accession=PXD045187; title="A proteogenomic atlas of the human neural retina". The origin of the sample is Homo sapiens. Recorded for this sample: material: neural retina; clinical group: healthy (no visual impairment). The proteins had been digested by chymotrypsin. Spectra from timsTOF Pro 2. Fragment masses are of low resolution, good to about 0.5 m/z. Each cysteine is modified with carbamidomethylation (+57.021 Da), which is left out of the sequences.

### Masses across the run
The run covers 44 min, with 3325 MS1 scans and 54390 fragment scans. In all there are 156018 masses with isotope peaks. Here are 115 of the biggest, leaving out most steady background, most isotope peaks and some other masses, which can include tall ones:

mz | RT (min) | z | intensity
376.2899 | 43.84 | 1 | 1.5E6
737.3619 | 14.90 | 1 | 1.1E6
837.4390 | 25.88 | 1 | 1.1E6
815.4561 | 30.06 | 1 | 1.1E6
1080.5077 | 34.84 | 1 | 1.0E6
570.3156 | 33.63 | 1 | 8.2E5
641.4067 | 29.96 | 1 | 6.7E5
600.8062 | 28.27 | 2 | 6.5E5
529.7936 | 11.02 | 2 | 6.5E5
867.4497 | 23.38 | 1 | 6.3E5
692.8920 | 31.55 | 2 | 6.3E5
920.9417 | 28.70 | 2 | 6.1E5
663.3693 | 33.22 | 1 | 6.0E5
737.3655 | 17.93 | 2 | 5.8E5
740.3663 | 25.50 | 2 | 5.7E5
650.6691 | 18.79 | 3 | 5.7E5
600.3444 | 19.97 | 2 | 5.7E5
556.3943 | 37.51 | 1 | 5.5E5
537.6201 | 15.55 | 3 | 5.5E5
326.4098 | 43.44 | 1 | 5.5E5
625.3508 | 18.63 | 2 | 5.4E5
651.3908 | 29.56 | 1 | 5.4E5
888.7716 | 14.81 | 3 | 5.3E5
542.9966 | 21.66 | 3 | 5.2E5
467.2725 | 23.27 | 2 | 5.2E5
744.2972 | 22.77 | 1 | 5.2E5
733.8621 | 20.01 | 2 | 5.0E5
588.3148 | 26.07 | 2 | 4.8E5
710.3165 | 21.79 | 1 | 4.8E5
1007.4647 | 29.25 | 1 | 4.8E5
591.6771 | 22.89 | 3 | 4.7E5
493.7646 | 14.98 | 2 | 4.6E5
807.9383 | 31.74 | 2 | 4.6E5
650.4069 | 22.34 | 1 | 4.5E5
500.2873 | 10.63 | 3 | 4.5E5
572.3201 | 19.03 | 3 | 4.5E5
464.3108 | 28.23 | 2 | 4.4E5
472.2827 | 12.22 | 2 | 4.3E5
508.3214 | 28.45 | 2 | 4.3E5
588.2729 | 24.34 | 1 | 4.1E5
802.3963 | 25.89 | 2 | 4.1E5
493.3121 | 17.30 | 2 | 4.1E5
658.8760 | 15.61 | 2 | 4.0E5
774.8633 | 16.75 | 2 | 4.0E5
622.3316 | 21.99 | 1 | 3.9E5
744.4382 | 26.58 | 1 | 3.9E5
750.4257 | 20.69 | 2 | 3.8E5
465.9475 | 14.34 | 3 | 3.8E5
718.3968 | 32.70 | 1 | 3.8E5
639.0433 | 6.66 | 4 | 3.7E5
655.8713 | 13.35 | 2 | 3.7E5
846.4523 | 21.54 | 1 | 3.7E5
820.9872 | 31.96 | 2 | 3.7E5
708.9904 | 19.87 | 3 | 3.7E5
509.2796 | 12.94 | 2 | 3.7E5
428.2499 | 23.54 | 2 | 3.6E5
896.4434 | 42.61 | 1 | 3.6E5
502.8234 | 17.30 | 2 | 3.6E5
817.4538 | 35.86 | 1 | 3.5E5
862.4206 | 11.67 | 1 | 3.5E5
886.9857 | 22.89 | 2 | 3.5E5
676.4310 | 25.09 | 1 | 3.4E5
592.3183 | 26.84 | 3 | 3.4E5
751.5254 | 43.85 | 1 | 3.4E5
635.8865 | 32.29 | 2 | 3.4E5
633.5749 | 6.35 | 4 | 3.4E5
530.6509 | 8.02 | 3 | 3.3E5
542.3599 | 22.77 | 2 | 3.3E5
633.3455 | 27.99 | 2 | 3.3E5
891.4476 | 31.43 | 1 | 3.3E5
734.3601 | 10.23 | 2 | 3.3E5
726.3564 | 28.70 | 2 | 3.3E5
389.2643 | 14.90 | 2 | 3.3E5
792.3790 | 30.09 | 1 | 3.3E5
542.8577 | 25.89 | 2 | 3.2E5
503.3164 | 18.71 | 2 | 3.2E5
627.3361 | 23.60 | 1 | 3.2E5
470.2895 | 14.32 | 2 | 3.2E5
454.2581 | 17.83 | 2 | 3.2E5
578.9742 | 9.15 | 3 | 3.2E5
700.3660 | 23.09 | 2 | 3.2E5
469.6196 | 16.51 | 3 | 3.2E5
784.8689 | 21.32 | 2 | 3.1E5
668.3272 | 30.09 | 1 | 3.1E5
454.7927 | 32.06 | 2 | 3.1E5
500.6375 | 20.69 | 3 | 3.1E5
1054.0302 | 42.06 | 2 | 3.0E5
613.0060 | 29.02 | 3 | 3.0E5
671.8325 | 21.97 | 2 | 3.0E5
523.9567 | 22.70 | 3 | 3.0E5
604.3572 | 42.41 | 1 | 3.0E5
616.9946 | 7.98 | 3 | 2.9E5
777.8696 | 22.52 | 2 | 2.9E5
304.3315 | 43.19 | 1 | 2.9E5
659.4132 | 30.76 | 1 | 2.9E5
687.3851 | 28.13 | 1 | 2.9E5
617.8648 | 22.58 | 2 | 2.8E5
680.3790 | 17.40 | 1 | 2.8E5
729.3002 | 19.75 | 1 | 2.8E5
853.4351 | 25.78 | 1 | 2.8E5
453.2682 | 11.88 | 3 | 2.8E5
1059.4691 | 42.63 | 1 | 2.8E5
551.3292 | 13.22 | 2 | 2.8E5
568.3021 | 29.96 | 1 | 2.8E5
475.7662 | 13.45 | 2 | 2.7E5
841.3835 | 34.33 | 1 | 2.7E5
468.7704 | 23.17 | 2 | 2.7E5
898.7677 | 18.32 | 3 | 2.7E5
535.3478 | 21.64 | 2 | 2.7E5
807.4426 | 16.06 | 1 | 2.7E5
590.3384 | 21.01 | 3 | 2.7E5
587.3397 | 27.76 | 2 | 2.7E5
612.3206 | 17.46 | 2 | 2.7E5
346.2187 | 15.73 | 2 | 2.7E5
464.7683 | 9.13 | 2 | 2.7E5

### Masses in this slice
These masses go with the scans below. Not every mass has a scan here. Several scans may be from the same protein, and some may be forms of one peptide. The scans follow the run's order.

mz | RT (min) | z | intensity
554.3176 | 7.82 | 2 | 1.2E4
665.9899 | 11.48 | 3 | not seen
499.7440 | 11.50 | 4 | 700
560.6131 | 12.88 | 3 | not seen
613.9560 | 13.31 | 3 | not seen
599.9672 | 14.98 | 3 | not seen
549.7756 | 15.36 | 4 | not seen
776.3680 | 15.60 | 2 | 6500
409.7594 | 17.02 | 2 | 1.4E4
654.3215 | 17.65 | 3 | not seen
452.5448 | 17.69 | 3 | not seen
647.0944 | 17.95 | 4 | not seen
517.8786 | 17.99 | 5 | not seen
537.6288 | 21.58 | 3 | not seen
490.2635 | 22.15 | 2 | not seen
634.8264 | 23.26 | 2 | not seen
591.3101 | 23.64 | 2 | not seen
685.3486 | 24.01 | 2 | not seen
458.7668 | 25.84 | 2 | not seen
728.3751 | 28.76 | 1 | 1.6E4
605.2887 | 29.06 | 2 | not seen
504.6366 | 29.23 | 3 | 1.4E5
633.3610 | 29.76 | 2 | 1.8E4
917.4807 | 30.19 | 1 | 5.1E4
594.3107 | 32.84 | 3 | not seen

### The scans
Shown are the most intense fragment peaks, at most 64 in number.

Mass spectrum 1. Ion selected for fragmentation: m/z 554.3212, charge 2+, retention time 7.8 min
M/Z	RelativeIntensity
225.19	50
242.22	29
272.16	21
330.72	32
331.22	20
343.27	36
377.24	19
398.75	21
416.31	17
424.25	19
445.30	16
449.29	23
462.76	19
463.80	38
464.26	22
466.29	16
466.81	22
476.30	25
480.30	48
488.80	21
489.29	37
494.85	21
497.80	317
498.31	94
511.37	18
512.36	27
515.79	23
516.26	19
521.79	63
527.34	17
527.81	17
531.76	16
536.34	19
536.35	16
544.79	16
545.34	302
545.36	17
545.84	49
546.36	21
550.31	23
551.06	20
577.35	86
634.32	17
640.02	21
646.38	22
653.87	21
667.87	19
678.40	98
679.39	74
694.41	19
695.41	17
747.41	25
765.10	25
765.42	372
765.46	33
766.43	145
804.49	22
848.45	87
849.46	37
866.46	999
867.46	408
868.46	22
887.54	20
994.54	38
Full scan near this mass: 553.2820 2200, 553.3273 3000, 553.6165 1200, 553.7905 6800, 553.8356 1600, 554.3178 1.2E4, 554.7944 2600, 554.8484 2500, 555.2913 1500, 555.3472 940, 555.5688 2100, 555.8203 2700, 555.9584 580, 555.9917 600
Hits:
1. IKTSTTVRTT (prob. 99%)
From: Cellular retinoic acid-binding protein 1 (CRABP1, P29762) (or a close relative)
Fragment ions: 866.46 y8, 867.46 y8 iso1, 765.42 y7, 497.80 y9^2, 545.34 prec-H2O^2, 678.40 y6, 848.45 y8-H2O, 577.35 y5, 225.19 b2-NH3, 994.54 y9, 343.27 b3, 242.22 b2, 476.30 y4, 747.41 y7-H2O, 887.54 b8, 377.24 y3

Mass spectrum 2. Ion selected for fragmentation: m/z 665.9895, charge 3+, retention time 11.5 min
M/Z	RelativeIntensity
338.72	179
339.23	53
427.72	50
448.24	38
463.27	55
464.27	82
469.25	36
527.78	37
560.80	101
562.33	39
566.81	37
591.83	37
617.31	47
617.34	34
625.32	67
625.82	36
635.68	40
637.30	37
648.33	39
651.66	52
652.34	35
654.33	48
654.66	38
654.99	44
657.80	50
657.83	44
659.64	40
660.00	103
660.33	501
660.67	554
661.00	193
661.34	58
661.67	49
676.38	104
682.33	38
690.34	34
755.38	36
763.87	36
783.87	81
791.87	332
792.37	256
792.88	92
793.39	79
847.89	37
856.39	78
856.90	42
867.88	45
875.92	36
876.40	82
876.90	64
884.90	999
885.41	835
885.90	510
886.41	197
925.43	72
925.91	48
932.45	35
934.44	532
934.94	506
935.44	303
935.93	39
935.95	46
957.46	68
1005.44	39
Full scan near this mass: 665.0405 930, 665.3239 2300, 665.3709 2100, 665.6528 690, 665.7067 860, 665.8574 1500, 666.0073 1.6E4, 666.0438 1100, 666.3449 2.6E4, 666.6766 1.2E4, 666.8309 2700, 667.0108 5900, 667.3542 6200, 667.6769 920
Hits:
1. KVGEGFEEETVDGRKCR (prob. 99%)
From: Cellular retinoic acid-binding protein 1 (CRABP1, P29762)
Fragment ions: 884.90 y15^2, 934.44 y16^2, 660.33 prec-H2O^3, 791.87 y13^2, 661.00 b12^2, 338.72 y5^2, 676.38 y5, 560.80 y9^2, 876.40 b8, 856.39 y14^2, 625.32 y10^2, 463.27 y3, 1005.44 b9

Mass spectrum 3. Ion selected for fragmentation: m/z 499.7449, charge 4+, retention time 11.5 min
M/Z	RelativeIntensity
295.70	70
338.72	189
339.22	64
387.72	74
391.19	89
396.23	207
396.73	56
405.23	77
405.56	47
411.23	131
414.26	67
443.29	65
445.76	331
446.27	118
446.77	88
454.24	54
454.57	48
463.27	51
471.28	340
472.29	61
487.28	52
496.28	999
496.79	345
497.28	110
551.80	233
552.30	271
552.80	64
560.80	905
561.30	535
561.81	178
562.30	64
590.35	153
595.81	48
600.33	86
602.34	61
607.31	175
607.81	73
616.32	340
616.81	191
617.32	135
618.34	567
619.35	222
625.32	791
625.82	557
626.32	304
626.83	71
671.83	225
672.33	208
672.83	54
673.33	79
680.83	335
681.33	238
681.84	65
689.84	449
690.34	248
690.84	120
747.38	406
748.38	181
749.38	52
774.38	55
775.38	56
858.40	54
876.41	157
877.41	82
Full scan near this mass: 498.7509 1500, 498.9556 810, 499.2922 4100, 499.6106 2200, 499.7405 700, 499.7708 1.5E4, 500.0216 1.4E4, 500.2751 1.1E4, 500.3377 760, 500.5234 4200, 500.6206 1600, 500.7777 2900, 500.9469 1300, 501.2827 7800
The same neutral mass as scan 2, at another charge and at about the same time. Recurring here: scan 2's b8, y3, y5^2, y9^2 and y10^2.
Hits:
1. KVGEGFEEETVDGRKCR (prob. 99%)
From: Cellular retinoic acid-binding protein 1 (CRABP1, P29762)
Fragment ions: 496.28 y8^2, 560.80 y9^2, 625.32 y10^2, 618.34 b6, 747.38 b7, 471.28 b5, 445.76 y7^2, 396.23 b4-H2O or y6^2, 338.72 y5^2, 748.38 b7 iso1, 876.41 b8, 590.35 a6 or y15^3, 600.33 b6-H2O, 877.41 b8 iso1, 414.26 b4, 472.29 b5 iso1, 774.38 y6-NH3, 858.40 b8-H2O, 463.27 y3

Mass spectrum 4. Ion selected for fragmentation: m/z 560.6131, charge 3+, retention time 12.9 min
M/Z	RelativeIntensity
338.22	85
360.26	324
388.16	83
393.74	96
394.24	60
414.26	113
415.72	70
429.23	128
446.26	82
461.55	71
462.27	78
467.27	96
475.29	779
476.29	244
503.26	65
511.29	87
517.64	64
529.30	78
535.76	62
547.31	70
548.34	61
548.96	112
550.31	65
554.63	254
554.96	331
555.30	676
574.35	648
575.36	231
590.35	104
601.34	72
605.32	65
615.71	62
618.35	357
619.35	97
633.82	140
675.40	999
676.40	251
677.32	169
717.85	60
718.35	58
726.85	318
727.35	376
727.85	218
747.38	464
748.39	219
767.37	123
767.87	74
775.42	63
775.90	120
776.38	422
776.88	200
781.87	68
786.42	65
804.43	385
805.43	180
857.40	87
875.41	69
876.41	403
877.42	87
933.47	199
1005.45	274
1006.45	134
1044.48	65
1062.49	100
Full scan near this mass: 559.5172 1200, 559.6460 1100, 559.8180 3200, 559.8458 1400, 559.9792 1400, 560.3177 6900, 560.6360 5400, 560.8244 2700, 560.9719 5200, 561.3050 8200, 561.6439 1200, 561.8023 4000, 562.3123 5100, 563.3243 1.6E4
Relative to scan 2, this peptide measures about 316.13 Da lighter. Recurring here: that scan's b8 and b9. Moved by the same mass, divided by the ion's charge: that scan's b12^2 to 503.26 (b9^2 here), y5 to 360.26 (y3 here), y10^2 to 467.27 (y8^2 here), y13^2 to 633.82 (y11^2 here), y15^2 to 726.85 (y13^2 here).
Hits:
1. KVGEGFEEETVDGRK (prob. 99%)
From: Cellular retinoic acid-binding protein 1 (CRABP1, P29762)
Fragment ions: 675.40 y6, 475.29 y4, 574.35 y5, 747.38 b7, 776.38 y14^2, 876.41 b8, 804.43 y7, 618.35 b6, 554.96 prec-H2O^3, 360.26 y3, 726.85 y13^2, 1005.45 b9, 676.40 y6 iso1, 476.29 y4 iso1, 575.36 y5 iso1, 748.39 b7 iso1, 933.47 y8, 805.43 y7 iso1, 633.82 y11^2, 1006.45 b9 iso1, 767.37 b14^2 or y14-H2O^2, 414.26 b4, 590.35 a6, 1062.49 y9, 619.35 b6 iso1, 393.74 y7-H2O^2, 467.27 y8^2, 877.42 b8 iso1, 338.22 y6^2, 601.34 b6-NH3, 786.42 y7-H2O, 503.26 b9^2, 605.32 y10^2, 1044.48 y9-H2O, 717.85 y13-H2O^2

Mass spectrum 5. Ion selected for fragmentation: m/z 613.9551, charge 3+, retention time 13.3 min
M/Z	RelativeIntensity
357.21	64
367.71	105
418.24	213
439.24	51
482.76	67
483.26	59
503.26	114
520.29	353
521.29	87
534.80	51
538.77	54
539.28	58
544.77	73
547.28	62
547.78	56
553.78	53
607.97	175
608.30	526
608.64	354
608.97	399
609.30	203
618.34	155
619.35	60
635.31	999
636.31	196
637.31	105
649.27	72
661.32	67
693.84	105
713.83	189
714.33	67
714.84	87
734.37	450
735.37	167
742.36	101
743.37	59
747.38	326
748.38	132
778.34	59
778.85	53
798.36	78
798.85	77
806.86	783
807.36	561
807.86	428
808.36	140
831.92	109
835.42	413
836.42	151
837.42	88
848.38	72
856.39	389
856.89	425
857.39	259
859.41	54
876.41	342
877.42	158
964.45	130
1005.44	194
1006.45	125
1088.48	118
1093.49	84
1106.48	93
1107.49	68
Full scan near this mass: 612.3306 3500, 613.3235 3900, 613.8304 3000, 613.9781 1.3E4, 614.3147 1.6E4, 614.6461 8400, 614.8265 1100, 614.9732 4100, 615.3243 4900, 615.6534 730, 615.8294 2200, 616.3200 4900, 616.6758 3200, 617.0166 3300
Compared with scan 2, this peptide measures about 156.10 Da lighter. Recurring here: that scan's b8 and b9. Shifted by that mass, divided by the ion's charge: that scan's y5 to 520.29 (y4 here), y9^2 to 482.76 (y8^2 here), y10^2 to 547.28 (y9^2 here), y13^2 to 713.83 (y12^2 here), y14^2 to 778.34 (y13^2 here).
Hits:
1. KVGEGFEEETVDGRKC (prob. 99%)
From: Cellular retinoic acid-binding protein 1 (CRABP1, P29762)
Fragment ions: 635.31 y5, 806.86 y14^2, 608.30 prec-H2O^3, 734.37 y6, 835.42 y7, 856.39 y15^2, 520.29 y4, 876.41 b8, 747.38 b7, 418.24 y7^2, 636.31 y5 iso1, 1005.44 b9, 713.83 y12^2, 735.37 y6 iso1, 877.42 b8 iso1, 618.34 b6, 836.42 y7 iso1, 748.38 b7 iso1, 964.45 y8, 1006.45 b9 iso1, 1088.48 b10-H2O, 503.26 b9^2 or y4-NH3, 367.71 y6^2, 1106.48 b10, 521.29 y4 iso1, 1093.49 y9, 544.77 b10-H2O^2, 1107.49 b10 iso1, 482.76 y8^2, 547.28 y9^2, 619.35 b6 iso1, 778.34 y13^2, 859.41 b8-NH3, 553.78 b10^2

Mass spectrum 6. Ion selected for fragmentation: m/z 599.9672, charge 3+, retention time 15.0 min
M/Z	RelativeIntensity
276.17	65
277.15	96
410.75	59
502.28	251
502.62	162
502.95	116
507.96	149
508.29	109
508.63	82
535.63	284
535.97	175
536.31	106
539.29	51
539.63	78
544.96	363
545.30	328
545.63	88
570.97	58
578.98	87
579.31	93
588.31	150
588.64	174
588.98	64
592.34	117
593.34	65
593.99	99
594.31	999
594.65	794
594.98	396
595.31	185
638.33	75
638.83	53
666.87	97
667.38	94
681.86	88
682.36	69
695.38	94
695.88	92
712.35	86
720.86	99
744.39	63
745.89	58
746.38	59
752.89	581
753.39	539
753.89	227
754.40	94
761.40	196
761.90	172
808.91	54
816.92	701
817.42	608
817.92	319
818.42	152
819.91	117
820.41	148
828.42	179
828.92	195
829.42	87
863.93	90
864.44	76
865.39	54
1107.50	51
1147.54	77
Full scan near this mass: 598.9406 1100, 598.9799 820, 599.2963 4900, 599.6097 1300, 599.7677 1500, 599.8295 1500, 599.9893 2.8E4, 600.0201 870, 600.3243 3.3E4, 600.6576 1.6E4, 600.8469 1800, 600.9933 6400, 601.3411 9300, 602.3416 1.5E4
Hits:
1. AASKPHVEIRQDGDQF (prob. 99%)
From: Cellular retinoic acid-binding protein 1 (CRABP1, P29762)
Fragment ions: 594.31 prec-H2O^3, 816.92 b15^2, 752.89 b14^2, 544.96 b15^3 or b10^2, 828.42 y14^2, 820.41 b8, 592.34 b6, 536.31 b10-H2O^2, 720.86 y12^2, 666.87 b12^2, 277.15 y2-NH3, 695.38 b13^2, 863.93 y15^2, 276.17 y2-H2O, 410.75 b8^2, 1107.50 y9

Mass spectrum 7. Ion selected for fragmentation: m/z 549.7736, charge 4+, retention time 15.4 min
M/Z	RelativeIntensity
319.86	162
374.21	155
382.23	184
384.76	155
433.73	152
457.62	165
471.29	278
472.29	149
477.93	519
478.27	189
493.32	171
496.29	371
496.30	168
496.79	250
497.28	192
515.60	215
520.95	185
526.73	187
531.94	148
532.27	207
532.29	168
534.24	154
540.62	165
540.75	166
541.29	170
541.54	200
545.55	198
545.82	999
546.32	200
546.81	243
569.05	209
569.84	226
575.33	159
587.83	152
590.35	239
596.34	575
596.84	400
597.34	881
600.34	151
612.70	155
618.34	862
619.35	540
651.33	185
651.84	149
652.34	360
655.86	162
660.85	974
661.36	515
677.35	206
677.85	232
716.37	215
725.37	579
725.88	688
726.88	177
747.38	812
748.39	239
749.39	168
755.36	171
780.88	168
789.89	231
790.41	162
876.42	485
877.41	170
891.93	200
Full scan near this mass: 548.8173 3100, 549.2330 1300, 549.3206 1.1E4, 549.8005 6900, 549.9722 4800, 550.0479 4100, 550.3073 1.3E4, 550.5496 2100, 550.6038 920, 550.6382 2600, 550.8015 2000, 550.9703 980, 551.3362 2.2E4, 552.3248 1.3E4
Compared with scan 3, this peptide measures about 200.11 Da heavier. Shared peaks include scan 3's b5, b6 and b7. Shifted by that mass, divided by the ion's charge: scan 3's y7^2 to 545.82 (y9^2 here), y8^2 to 596.34 (y10^2 here), y10^2 to 725.37 (y12^2 here).
Hits:
1. KVGEGFEEETVDGRKCRSL (prob. 99%)
From: Cellular retinoic acid-binding protein 1 (CRABP1, P29762)
Fragment ions: 545.82 y9^2, 660.85 y11^2 or b12^2, 618.34 b6, 747.38 b7, 725.37 y12^2, 596.34 y10^2, 876.42 b8 or y7, 496.29 y8^2, 471.29 b5, 590.35 a6, 748.39 b7 iso1, 789.89 y13^2, 891.93 y15^2, 374.21 b7^2, 600.34 b6-H2O

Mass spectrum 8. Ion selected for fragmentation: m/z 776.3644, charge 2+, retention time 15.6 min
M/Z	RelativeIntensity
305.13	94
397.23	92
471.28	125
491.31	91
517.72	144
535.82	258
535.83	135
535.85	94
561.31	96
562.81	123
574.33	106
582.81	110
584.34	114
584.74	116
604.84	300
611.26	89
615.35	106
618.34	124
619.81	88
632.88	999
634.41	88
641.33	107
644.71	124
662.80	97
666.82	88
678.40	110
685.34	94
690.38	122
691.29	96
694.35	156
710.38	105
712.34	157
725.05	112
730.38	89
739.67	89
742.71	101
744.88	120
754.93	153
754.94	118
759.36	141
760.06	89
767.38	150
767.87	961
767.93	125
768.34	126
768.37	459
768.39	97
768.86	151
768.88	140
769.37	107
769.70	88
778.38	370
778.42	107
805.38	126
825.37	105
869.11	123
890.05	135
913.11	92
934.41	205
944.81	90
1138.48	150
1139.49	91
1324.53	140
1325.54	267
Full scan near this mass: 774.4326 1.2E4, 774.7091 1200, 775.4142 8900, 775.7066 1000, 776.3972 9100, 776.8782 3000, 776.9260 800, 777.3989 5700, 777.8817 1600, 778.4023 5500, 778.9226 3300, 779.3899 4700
Relative to scan 4, the neutral mass is about 128.10 Da lighter. Recurring here: scan 4's b6. Moved by the same mass, divided by the ion's charge: that scan's y8 to 805.38 (y7 here), y9 to 934.41 (y8 here), y13^2 to 662.80 (y12^2 here), y14^2 to 712.34 (y13^2 here).
Hits:
1. KVGEGFEEETVDGR (prob. 99%)
From: Cellular retinoic acid-binding protein 1 (CRABP1, P29762)
Fragment ions: 934.41 y8, 712.34 y13^2, 767.38 prec-H2O^2, 1138.48 y10, 1324.53 y12, 805.38 y7, 471.28 b5, 618.34 b6, 662.80 y12^2, 397.23 b4-NH3, 1139.49 y10 iso1, 730.38 b7-NH3, 634.41 y11^2

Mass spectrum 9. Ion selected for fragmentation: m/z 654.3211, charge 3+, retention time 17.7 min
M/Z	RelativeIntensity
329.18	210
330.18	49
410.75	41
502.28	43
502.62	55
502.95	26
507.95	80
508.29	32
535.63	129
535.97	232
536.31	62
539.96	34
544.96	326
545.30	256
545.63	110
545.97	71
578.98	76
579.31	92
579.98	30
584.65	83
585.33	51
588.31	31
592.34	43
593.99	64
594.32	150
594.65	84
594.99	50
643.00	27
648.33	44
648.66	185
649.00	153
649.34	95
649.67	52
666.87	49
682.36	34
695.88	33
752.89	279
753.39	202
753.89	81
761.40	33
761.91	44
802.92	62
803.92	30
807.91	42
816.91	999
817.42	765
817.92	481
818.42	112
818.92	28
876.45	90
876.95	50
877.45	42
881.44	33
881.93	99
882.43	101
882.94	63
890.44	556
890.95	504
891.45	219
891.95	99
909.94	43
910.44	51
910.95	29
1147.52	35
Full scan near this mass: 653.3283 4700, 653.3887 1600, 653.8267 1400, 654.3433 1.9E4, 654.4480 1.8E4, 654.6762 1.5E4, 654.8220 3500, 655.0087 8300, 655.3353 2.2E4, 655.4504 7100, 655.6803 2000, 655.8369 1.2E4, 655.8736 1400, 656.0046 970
Against scan 6, the neutral mass is about 163.06 Da heavier. Recurring here: that scan's b6, b8^2, b12^2, b14^2 and b15^2. Shifted by that mass, divided by the ion's charge: that scan's y14^2 to 909.94 (y15^2 here).
Hits:
1. AASKPHVEIRQDGDQFY (prob. 99%)
From: Cellular retinoic acid-binding protein 1 (CRABP1, P29762)
Fragment ions: 816.91 b15^2, 890.44 b16^2, 752.89 b14^2, 329.18 y2, 648.66 prec-H2O^3, 594.32 b16^3, 535.63 y13^3, 545.63 b10^2, 881.93 b16-NH3^2 or b16-H2O^2, 666.87 b12^2, 592.34 b6, 909.94 y15^2, 410.75 b8^2

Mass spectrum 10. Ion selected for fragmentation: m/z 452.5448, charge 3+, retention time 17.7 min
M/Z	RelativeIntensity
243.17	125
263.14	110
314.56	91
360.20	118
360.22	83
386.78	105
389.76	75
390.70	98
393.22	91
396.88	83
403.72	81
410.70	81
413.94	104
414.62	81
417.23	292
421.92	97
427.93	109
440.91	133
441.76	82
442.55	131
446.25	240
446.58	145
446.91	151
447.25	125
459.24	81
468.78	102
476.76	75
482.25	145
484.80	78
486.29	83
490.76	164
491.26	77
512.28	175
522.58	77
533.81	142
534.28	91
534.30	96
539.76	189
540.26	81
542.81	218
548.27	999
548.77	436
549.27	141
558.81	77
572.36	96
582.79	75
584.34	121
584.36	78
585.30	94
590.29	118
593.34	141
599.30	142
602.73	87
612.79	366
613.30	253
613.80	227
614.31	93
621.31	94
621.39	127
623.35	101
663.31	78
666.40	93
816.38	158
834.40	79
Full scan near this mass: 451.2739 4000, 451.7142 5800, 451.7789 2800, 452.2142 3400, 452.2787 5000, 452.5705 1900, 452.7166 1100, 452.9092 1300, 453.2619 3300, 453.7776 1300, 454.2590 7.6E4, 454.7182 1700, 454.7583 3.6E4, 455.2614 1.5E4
Hits:
1. KMRSSENFDEL (prob. 99%)
From: Cellular retinoic acid-binding protein 1 (CRABP1, P29762)
Fragment ions: 548.27 b9^2, 612.79 b10^2, 417.23 b7^2, 490.76 b8^2, 590.29 b5, 486.29 b4-NH3

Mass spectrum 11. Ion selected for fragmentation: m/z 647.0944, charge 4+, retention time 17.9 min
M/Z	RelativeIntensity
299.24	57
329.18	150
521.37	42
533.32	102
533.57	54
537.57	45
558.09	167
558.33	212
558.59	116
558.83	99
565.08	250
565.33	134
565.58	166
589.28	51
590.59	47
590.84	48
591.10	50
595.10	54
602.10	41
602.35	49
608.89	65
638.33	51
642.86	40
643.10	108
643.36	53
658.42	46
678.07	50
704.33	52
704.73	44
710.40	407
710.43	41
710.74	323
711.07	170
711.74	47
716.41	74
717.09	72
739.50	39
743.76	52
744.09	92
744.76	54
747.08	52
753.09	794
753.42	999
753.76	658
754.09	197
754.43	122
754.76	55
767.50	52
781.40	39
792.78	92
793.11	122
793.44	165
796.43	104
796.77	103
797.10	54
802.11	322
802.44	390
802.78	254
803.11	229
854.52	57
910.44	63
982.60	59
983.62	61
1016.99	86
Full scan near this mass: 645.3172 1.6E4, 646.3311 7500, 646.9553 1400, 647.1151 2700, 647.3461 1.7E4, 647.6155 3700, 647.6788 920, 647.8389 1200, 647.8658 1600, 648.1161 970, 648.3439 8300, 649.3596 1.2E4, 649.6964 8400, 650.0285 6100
Hits:
1. RKVAVAAASKPHVEIRQDGDQFY (prob. 99%)
From: Cellular retinoic acid-binding protein 1 (CRABP1, P29762)
Fragment ions: 753.42 b21^3, 753.76 y12^2, 710.40 b20^3, 802.44 y13^2, 793.44 y13-H2O^2, 329.18 y2, 744.09 y6, 1016.99 y18^2, 982.60 b10, 854.52 b9, 767.50 b8, 658.42 b13^2

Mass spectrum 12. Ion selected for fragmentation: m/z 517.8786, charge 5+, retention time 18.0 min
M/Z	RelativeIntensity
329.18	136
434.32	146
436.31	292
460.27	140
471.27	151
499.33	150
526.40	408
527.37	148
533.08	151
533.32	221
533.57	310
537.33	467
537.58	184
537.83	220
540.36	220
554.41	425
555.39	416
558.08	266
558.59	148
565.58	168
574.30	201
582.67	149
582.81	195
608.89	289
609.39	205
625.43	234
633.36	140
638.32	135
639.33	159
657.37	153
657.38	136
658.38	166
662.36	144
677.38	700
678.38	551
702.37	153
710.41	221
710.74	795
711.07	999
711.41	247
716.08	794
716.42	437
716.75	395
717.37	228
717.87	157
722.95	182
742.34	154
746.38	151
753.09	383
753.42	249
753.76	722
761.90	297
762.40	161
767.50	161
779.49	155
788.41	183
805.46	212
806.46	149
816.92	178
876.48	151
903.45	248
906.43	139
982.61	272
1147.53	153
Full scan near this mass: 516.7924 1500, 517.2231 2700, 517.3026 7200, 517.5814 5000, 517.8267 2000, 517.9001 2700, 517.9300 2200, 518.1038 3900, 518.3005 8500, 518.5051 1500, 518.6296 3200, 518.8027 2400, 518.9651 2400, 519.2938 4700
The same neutral mass as scan 11, at another charge and at about the same time. Shared peaks include that scan's b8, b10, b13^2, b20^3, y2 and y12^2.
Hits:
1. RKVAVAAASKPHVEIRQDGDQFY (prob. 99%)
From: Cellular retinoic acid-binding protein 1 (CRABP1, P29762)
Fragment ions: 710.74 b20^3, 753.76 y12^2, 537.33 b5-NH3, 554.41 b5, 608.89 b12^2, 982.61 b10, 625.43 b6, 540.36 b11^2, 722.95 b14^2, 658.38 b13^2, 767.50 b8, 779.49 b15^2, 329.18 y2

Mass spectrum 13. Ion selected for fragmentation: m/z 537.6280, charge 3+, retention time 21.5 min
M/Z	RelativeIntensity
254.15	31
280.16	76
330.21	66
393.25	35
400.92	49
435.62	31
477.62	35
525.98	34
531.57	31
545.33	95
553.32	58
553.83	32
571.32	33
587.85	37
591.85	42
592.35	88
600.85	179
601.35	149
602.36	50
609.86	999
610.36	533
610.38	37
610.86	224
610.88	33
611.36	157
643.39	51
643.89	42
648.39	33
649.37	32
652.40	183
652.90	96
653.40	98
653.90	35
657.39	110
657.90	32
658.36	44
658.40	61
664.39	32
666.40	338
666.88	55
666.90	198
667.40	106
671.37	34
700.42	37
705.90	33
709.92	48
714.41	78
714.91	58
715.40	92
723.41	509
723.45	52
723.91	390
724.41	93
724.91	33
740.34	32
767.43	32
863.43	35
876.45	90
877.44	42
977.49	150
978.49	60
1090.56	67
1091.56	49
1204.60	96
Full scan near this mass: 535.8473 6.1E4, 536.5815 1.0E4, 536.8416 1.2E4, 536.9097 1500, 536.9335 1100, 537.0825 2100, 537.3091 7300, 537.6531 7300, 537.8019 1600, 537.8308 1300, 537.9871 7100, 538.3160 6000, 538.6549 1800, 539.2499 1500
Hits:
1. IKTSTTVRTTEINF (prob. 90%)
From: Cellular retinoic acid-binding protein 1 (CRABP1, P29762) (or a close relative)
Fragment ions: 609.86 b11^2, 723.41 b13^2, 666.40 b12^2, 600.85 b11-H2O^2, 657.39 b12-H2O^2, 545.33 b10^2, 280.16 y2, 393.25 y3

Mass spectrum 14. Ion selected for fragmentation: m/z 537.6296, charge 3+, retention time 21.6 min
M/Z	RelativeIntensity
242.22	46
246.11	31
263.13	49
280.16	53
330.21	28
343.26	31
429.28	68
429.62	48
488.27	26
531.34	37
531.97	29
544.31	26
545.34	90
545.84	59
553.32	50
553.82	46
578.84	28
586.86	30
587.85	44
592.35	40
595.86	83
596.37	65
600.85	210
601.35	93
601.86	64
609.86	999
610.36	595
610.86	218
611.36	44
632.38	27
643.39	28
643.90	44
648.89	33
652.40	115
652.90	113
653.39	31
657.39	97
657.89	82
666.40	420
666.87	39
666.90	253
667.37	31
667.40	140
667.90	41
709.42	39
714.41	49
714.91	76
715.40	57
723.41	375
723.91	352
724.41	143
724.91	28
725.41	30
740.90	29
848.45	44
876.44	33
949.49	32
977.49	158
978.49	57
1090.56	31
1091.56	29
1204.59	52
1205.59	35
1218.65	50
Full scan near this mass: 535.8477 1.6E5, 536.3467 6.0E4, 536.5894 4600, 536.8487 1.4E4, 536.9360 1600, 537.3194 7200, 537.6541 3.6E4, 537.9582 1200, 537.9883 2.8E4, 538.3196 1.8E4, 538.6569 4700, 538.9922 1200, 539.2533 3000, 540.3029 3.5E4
Same precursor as scan 13 and at about the same time. The peaks in common include that scan's b10^2, b11^2, b12^2, b13^2 and y2.
Hits:
1. IKTSTTVRTTEINF (prob. 99%)
From: Cellular retinoic acid-binding protein 1 (CRABP1, P29762) (or a close relative)
Fragment ions: 609.86 b11^2, 666.40 b12^2, 723.41 b13^2, 600.85 b11-H2O^2, 657.39 b12-H2O^2, 545.34 b10^2, 280.16 y2, 1218.65 b11, 263.13 y2-NH3, 242.22 b2, 531.34 b5, 343.26 b3, 632.38 b6

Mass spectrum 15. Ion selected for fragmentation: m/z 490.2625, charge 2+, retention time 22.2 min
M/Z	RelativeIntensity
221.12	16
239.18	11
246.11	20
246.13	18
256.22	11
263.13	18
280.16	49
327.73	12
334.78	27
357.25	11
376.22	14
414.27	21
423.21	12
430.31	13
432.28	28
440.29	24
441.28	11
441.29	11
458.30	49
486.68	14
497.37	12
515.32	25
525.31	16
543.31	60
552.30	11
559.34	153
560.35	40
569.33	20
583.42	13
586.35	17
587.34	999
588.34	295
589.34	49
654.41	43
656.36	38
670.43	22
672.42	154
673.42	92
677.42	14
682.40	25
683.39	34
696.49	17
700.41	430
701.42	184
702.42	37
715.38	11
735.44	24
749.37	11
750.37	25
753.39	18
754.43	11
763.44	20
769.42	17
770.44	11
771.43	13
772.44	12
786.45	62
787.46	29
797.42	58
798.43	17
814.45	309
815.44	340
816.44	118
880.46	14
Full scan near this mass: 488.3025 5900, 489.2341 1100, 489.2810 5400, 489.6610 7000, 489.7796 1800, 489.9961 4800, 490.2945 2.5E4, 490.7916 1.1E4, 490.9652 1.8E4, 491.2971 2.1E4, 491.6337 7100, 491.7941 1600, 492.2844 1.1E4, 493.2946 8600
Hits:
1. VRTTEINF (prob. 99%)
From: Cellular retinoic acid-binding protein 1 (CRABP1, P29762) (or a close relative)
Fragment ions: 587.34 b5, 700.41 b6, 814.45 b7, 588.34 b5 iso1, 701.42 b6 iso1, 672.42 a6, 559.34 a5, 786.45 a7, 797.42 b7-NH3, 458.30 b4, 280.16 y2, 683.39 b6-NH3, 682.40 b6-H2O, 440.29 b4-H2O, 569.33 b5-H2O, 798.43 b7-NH3 iso1

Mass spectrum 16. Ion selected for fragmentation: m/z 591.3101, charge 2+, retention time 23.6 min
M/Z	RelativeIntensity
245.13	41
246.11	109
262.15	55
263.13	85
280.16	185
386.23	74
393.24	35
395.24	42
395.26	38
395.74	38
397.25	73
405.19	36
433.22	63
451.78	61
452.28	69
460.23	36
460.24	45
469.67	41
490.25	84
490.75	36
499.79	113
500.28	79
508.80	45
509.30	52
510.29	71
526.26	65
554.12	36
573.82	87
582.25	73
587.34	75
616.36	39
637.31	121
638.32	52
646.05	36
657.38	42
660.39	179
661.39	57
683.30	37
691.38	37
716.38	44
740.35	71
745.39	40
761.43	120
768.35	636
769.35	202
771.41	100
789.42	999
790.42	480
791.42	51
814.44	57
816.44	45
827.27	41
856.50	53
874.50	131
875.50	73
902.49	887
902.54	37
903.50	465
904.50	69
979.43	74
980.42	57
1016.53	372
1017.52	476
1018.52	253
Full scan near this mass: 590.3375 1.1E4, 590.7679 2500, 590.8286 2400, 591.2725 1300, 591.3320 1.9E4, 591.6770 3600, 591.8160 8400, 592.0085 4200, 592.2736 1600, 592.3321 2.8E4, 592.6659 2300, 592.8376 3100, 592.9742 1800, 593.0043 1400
Relative to scan 15, the neutral mass is about 202.10 Da heavier. Recurring here: scan 15's y2. Moved by the same mass: that scan's b4 to 660.39 (b6 here), b5 to 789.42 (b7 here), b6 to 902.49 (b8 here), b7 to 1016.53 (b9 here).
Hits:
1. TTVRTTEINF (prob. 99%)
From: Cellular retinoic acid-binding protein 1 (CRABP1, P29762) (or a close relative)
Fragment ions: 789.42 b7, 902.49 b8, 790.42 b7 iso1, 1016.53 b9, 280.16 y2, 660.39 b6, 874.50 a8, 761.43 a7, 499.79 b9-H2O^2, 771.41 b7-H2O, 263.13 y2-NH3, 490.25 y8^2, 979.43 y8, 661.39 b6 iso1, 980.42 y8 iso1, 262.15 y2-H2O, 393.24 y3

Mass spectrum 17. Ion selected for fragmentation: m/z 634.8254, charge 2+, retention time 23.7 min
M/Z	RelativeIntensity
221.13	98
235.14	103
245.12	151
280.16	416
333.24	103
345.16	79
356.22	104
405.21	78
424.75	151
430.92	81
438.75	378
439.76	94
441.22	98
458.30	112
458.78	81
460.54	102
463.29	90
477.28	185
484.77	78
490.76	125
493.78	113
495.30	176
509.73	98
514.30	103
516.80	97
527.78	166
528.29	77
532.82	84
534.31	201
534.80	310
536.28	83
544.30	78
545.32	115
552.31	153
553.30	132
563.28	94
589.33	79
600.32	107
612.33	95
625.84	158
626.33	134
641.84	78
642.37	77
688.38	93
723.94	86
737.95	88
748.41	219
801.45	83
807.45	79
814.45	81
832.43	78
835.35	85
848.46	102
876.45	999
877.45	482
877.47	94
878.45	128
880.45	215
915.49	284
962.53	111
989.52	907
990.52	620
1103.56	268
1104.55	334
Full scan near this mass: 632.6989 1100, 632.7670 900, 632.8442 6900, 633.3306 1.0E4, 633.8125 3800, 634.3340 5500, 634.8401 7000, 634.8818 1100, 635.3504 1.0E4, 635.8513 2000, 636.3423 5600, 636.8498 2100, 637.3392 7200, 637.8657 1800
Relative to scan 16, the neutral mass is about 87.03 Da heavier. Shared peaks include scan 16's y2. Moved by the same mass: that scan's b7 to 876.45 (b8 here), b8 to 989.52 (b9 here), b9 to 1103.56 (b10 here).
Hits:
1. STTVRTTEINF (prob. 99%)
From: Cellular retinoic acid-binding protein 1 (CRABP1, P29762) (or a close relative)
Fragment ions: 876.45 b8, 989.52 b9, 990.52 b9 iso1, 877.45 b8 iso1, 280.16 y2, 438.75 b8^2, 1103.56 b10, 880.45 y7, 625.84 prec-H2O^2, 545.32 b5, 962.53 y8-NH3, 848.46 a8, 528.29 b5-NH3

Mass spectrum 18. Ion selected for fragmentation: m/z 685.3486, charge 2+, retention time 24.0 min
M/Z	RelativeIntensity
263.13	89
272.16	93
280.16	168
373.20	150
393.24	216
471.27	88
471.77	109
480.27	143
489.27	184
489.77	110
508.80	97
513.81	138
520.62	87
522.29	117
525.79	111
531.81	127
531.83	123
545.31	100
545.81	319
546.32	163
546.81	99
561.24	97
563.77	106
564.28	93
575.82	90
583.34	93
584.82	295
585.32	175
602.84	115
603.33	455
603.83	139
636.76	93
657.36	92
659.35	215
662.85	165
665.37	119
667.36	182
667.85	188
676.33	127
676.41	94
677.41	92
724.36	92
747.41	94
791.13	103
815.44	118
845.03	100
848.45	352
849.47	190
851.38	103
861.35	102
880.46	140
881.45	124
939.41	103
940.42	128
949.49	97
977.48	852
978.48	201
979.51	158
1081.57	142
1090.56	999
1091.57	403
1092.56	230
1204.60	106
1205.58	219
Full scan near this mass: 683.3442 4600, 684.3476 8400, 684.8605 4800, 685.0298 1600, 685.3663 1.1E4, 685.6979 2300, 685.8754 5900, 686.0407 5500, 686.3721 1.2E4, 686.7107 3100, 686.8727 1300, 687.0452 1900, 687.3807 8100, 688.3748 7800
Relative to scan 17, this peptide measures about 101.05 Da heavier. Recurring here: that scan's y2 and y7. Shifted by that mass: scan 17's b8 to 977.48 (b9 here), b9 to 1090.56 (b10 here), b10 to 1204.60 (b11 here).
Hits:
1. TSTTVRTTEINF (prob. 99%)
From: Cellular retinoic acid-binding protein 1 (CRABP1, P29762) (or a close relative)
Fragment ions: 1090.56 b10, 977.48 b9, 1091.57 b10 iso1, 848.45 b8, 545.81 b10^2, 393.24 y3, 978.48 b9 iso1, 849.47 b8 iso1, 280.16 y2, 979.51 y8, 373.20 b4-H2O, 880.46 y7, 676.33 prec-H2O^2, 522.29 y4, 1204.60 b11, 747.41 b7, 272.16 b3-H2O, 724.36 y6, 263.13 y2-NH3

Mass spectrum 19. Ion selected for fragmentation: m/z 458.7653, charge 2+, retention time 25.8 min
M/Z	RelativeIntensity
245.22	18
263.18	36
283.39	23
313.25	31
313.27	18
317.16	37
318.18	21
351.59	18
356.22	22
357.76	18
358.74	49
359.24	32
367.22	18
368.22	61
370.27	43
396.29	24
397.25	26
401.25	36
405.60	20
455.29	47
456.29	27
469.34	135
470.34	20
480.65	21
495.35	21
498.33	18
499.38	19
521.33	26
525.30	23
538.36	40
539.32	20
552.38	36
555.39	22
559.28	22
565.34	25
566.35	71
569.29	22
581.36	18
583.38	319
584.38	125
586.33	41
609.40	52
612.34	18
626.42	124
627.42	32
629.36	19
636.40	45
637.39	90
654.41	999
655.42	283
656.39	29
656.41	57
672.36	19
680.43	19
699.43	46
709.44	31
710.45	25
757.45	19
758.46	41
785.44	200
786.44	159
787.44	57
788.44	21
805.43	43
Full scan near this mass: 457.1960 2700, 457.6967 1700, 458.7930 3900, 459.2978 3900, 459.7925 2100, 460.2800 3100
Hits:
1. KALGVNAML (prob. 99%)
From: Cellular retinoic acid-binding protein 1 (CRABP1, P29762)
Fragment ions: 654.41 b7, 583.38 b6, 655.42 b7 iso1, 785.44 b8, 469.34 b5, 584.38 b6 iso1, 626.42 a7, 637.39 b7-NH3, 566.35 b6-NH3, 699.43 y7-H2O, 636.40 b7-H2O, 370.27 b4, 586.33 y6-H2O, 263.18 y2, 313.25 b3, 565.34 b6-H2O, 555.39 a6, 470.34 b5 iso1

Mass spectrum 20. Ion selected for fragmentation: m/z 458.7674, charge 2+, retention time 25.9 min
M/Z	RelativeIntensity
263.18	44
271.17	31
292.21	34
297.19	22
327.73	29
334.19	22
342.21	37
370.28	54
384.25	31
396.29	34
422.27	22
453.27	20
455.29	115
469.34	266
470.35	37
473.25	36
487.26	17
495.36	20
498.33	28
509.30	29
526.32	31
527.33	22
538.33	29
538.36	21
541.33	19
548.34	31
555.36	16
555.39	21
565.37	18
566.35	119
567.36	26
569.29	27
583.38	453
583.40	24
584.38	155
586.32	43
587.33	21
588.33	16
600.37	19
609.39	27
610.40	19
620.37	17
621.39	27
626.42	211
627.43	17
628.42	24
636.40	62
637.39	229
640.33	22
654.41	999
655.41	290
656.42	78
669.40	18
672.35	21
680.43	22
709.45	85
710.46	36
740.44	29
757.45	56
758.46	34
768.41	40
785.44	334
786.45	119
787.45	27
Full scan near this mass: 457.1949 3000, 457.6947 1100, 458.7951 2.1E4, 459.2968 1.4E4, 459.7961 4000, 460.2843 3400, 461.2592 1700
Same precursor as scan 19 and at about the same time. Recurring here: that scan's b4, b5, b6, b7, b8 and y2.
Hits:
1. KALGVNAML (prob. 90%)
From: Cellular retinoic acid-binding protein 1 (CRABP1, P29762)
Fragment ions: 654.41 b7, 583.38 b6, 785.44 b8, 655.41 b7 iso1, 469.34 b5, 637.39 b7-NH3, 626.42 a7, 566.35 b6-NH3, 786.45 b8 iso1, 636.40 b7-H2O, 370.28 b4, 263.18 y2, 768.41 b8-NH3, 470.35 b5 iso1, 567.36 b6-NH3 iso1, 334.19 y3, 555.39 a6, 565.37 b6-H2O

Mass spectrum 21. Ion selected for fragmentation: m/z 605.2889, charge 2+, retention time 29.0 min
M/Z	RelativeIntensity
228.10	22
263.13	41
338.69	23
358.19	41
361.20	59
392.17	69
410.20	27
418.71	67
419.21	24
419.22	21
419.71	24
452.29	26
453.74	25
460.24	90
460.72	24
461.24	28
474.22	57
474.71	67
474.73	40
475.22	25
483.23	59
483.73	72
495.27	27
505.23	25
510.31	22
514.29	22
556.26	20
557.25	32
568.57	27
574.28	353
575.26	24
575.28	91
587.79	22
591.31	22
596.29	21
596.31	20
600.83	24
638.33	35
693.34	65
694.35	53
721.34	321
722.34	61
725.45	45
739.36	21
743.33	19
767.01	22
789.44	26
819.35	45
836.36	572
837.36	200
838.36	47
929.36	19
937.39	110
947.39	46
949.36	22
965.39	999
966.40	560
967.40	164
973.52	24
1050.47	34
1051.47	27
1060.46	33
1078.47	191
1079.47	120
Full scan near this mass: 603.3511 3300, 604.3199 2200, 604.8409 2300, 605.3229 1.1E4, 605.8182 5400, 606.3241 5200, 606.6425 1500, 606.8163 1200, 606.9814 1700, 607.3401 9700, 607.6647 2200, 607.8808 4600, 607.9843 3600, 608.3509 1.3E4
Hits:
1. RSSENFDELL (prob. 99%)
From: Cellular retinoic acid-binding protein 1 (CRABP1, P29762)
Fragment ions: 965.39 b8, 836.36 b7, 966.40 y8, 574.28 b5, 721.34 b6, 837.36 b7 iso1, 1078.47 b9, 967.40 y8 iso1, 1079.47 b9 iso1, 937.39 a8, 460.24 b4, 693.34 a6, 722.34 b6 iso1, 947.39 b8-H2O, 819.35 b7-NH3, 1050.47 a9, 1060.46 b9-H2O, 557.25 b5-NH3, 575.26 b5 iso1, 596.29 prec-H2O^2, 556.26 b5-H2O

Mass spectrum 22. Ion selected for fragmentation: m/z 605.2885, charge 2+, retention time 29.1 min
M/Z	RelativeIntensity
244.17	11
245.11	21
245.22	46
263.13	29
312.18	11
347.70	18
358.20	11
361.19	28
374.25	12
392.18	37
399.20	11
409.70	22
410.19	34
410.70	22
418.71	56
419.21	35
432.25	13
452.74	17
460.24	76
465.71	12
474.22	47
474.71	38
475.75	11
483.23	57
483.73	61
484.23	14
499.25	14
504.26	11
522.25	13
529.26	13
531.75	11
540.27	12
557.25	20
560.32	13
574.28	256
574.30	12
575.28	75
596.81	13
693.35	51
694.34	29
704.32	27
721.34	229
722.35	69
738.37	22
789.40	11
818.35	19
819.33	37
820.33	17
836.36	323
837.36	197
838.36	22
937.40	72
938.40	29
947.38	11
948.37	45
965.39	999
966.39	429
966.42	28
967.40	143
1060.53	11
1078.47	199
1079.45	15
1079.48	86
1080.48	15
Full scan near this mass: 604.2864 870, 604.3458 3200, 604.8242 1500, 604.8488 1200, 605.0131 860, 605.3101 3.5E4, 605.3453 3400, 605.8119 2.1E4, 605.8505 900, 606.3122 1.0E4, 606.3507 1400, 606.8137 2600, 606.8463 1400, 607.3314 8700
The same precursor as scan 21 and at about the same time. Shared peaks include that scan's b4, b5, b6, b7, b8 and b9.
Hits:
1. RSSENFDELL (prob. 99%)
From: Cellular retinoic acid-binding protein 1 (CRABP1, P29762)
Fragment ions: 965.39 b8, 836.36 b7, 574.28 b5, 721.34 b6, 1078.47 b9, 837.36 b7 iso1, 460.24 b4, 937.40 a8, 722.35 b6 iso1, 693.35 a6, 245.22 y2, 819.33 b7-NH3, 704.32 b6-NH3, 557.25 b5-NH3, 820.33 b7-NH3 iso1, 1079.45 b9 iso1, 374.25 y3

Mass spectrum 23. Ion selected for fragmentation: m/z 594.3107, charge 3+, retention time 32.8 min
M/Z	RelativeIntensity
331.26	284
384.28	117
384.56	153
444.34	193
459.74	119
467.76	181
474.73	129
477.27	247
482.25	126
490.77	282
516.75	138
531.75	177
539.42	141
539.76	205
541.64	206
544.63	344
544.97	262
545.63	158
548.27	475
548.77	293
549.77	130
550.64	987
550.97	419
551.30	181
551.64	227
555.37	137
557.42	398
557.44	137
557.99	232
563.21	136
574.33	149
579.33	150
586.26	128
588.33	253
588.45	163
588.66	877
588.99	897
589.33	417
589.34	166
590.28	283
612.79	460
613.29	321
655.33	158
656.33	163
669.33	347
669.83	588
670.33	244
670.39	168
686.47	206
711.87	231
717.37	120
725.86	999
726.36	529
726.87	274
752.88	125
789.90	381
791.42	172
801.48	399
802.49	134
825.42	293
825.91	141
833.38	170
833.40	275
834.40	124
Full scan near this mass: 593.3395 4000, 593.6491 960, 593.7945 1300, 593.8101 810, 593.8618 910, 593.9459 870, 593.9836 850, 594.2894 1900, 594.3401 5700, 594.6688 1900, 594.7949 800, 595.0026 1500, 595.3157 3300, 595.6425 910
Relative to scan 10, the neutral mass is about 425.30 Da heavier. Shared peaks include scan 10's b8^2, b9^2 and b10^2.
Hits:
1. KMRSSENFDELLKAL (prob. 99%)
From: Cellular retinoic acid-binding protein 1 (CRABP1, P29762)
Fragment ions: 725.86 b12^2, 550.64 b14^3, 588.66 prec-H2O^3, 548.27 b9^2, 612.79 b10^2, 801.48 y7, 557.42 y5, 789.90 b13^2, 669.33 b11^2, 825.42 b14^2, 331.26 y3, 490.77 b8^2, 833.40 b7, 686.47 y6, 444.34 y4, 531.75 y9^2, 539.42 y5-H2O or b9-H2O^2, 802.49 y7 iso1, 474.73 y8^2, 834.40 b7 iso1

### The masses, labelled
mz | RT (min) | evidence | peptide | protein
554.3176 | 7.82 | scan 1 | IKTSTTVRTT | CRABP1 (or a close relative)
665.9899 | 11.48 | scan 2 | KVGEGFEEETVDGRKCR | CRABP1
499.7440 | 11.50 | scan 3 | KVGEGFEEETVDGRKCR | CRABP1
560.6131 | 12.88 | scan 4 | KVGEGFEEETVDGRK | CRABP1
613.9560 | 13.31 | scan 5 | KVGEGFEEETVDGRKC | CRABP1
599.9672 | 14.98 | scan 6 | AASKPHVEIRQDGDQF | CRABP1
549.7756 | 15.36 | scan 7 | KVGEGFEEETVDGRKCRSL | CRABP1
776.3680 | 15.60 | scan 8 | KVGEGFEEETVDGR | CRABP1
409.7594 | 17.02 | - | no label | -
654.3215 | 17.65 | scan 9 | AASKPHVEIRQDGDQFY | CRABP1
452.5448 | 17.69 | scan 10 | KMRSSENFDEL | CRABP1
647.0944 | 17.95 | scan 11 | RKVAVAAASKPHVEIRQDGDQFY | CRABP1
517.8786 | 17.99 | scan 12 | RKVAVAAASKPHVEIRQDGDQFY | CRABP1
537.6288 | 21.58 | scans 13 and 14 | IKTSTTVRTTEINF | CRABP1 (or a close relative)
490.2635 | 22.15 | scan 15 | VRTTEINF | CRABP1 (or a close relative)
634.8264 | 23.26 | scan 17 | STTVRTTEINF | CRABP1 (or a close relative)
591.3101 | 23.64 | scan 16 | TTVRTTEINF | CRABP1 (or a close relative)
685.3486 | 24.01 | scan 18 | TSTTVRTTEINF | CRABP1 (or a close relative)
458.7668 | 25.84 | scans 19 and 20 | KALGVNAML | CRABP1
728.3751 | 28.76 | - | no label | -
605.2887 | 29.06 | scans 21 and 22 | RSSENFDELL | CRABP1
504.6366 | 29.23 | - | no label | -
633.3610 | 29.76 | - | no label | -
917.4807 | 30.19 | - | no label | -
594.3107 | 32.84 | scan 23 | KMRSSENFDELLKAL | CRABP1

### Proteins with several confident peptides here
- Scans 1, 2, 3, 4, 5, 6, 7, 8, 9, 10, 11, 12, 13, 14, 15, 16, 17, 18, 19, 20, 21, 22 and 23: 18 peptides of Cellular retinoic acid-binding protein 1 (CRABP1, P29762). These scans cover residues 9-85 of its 137 residues. 6 of the peptides could also come from a close relative.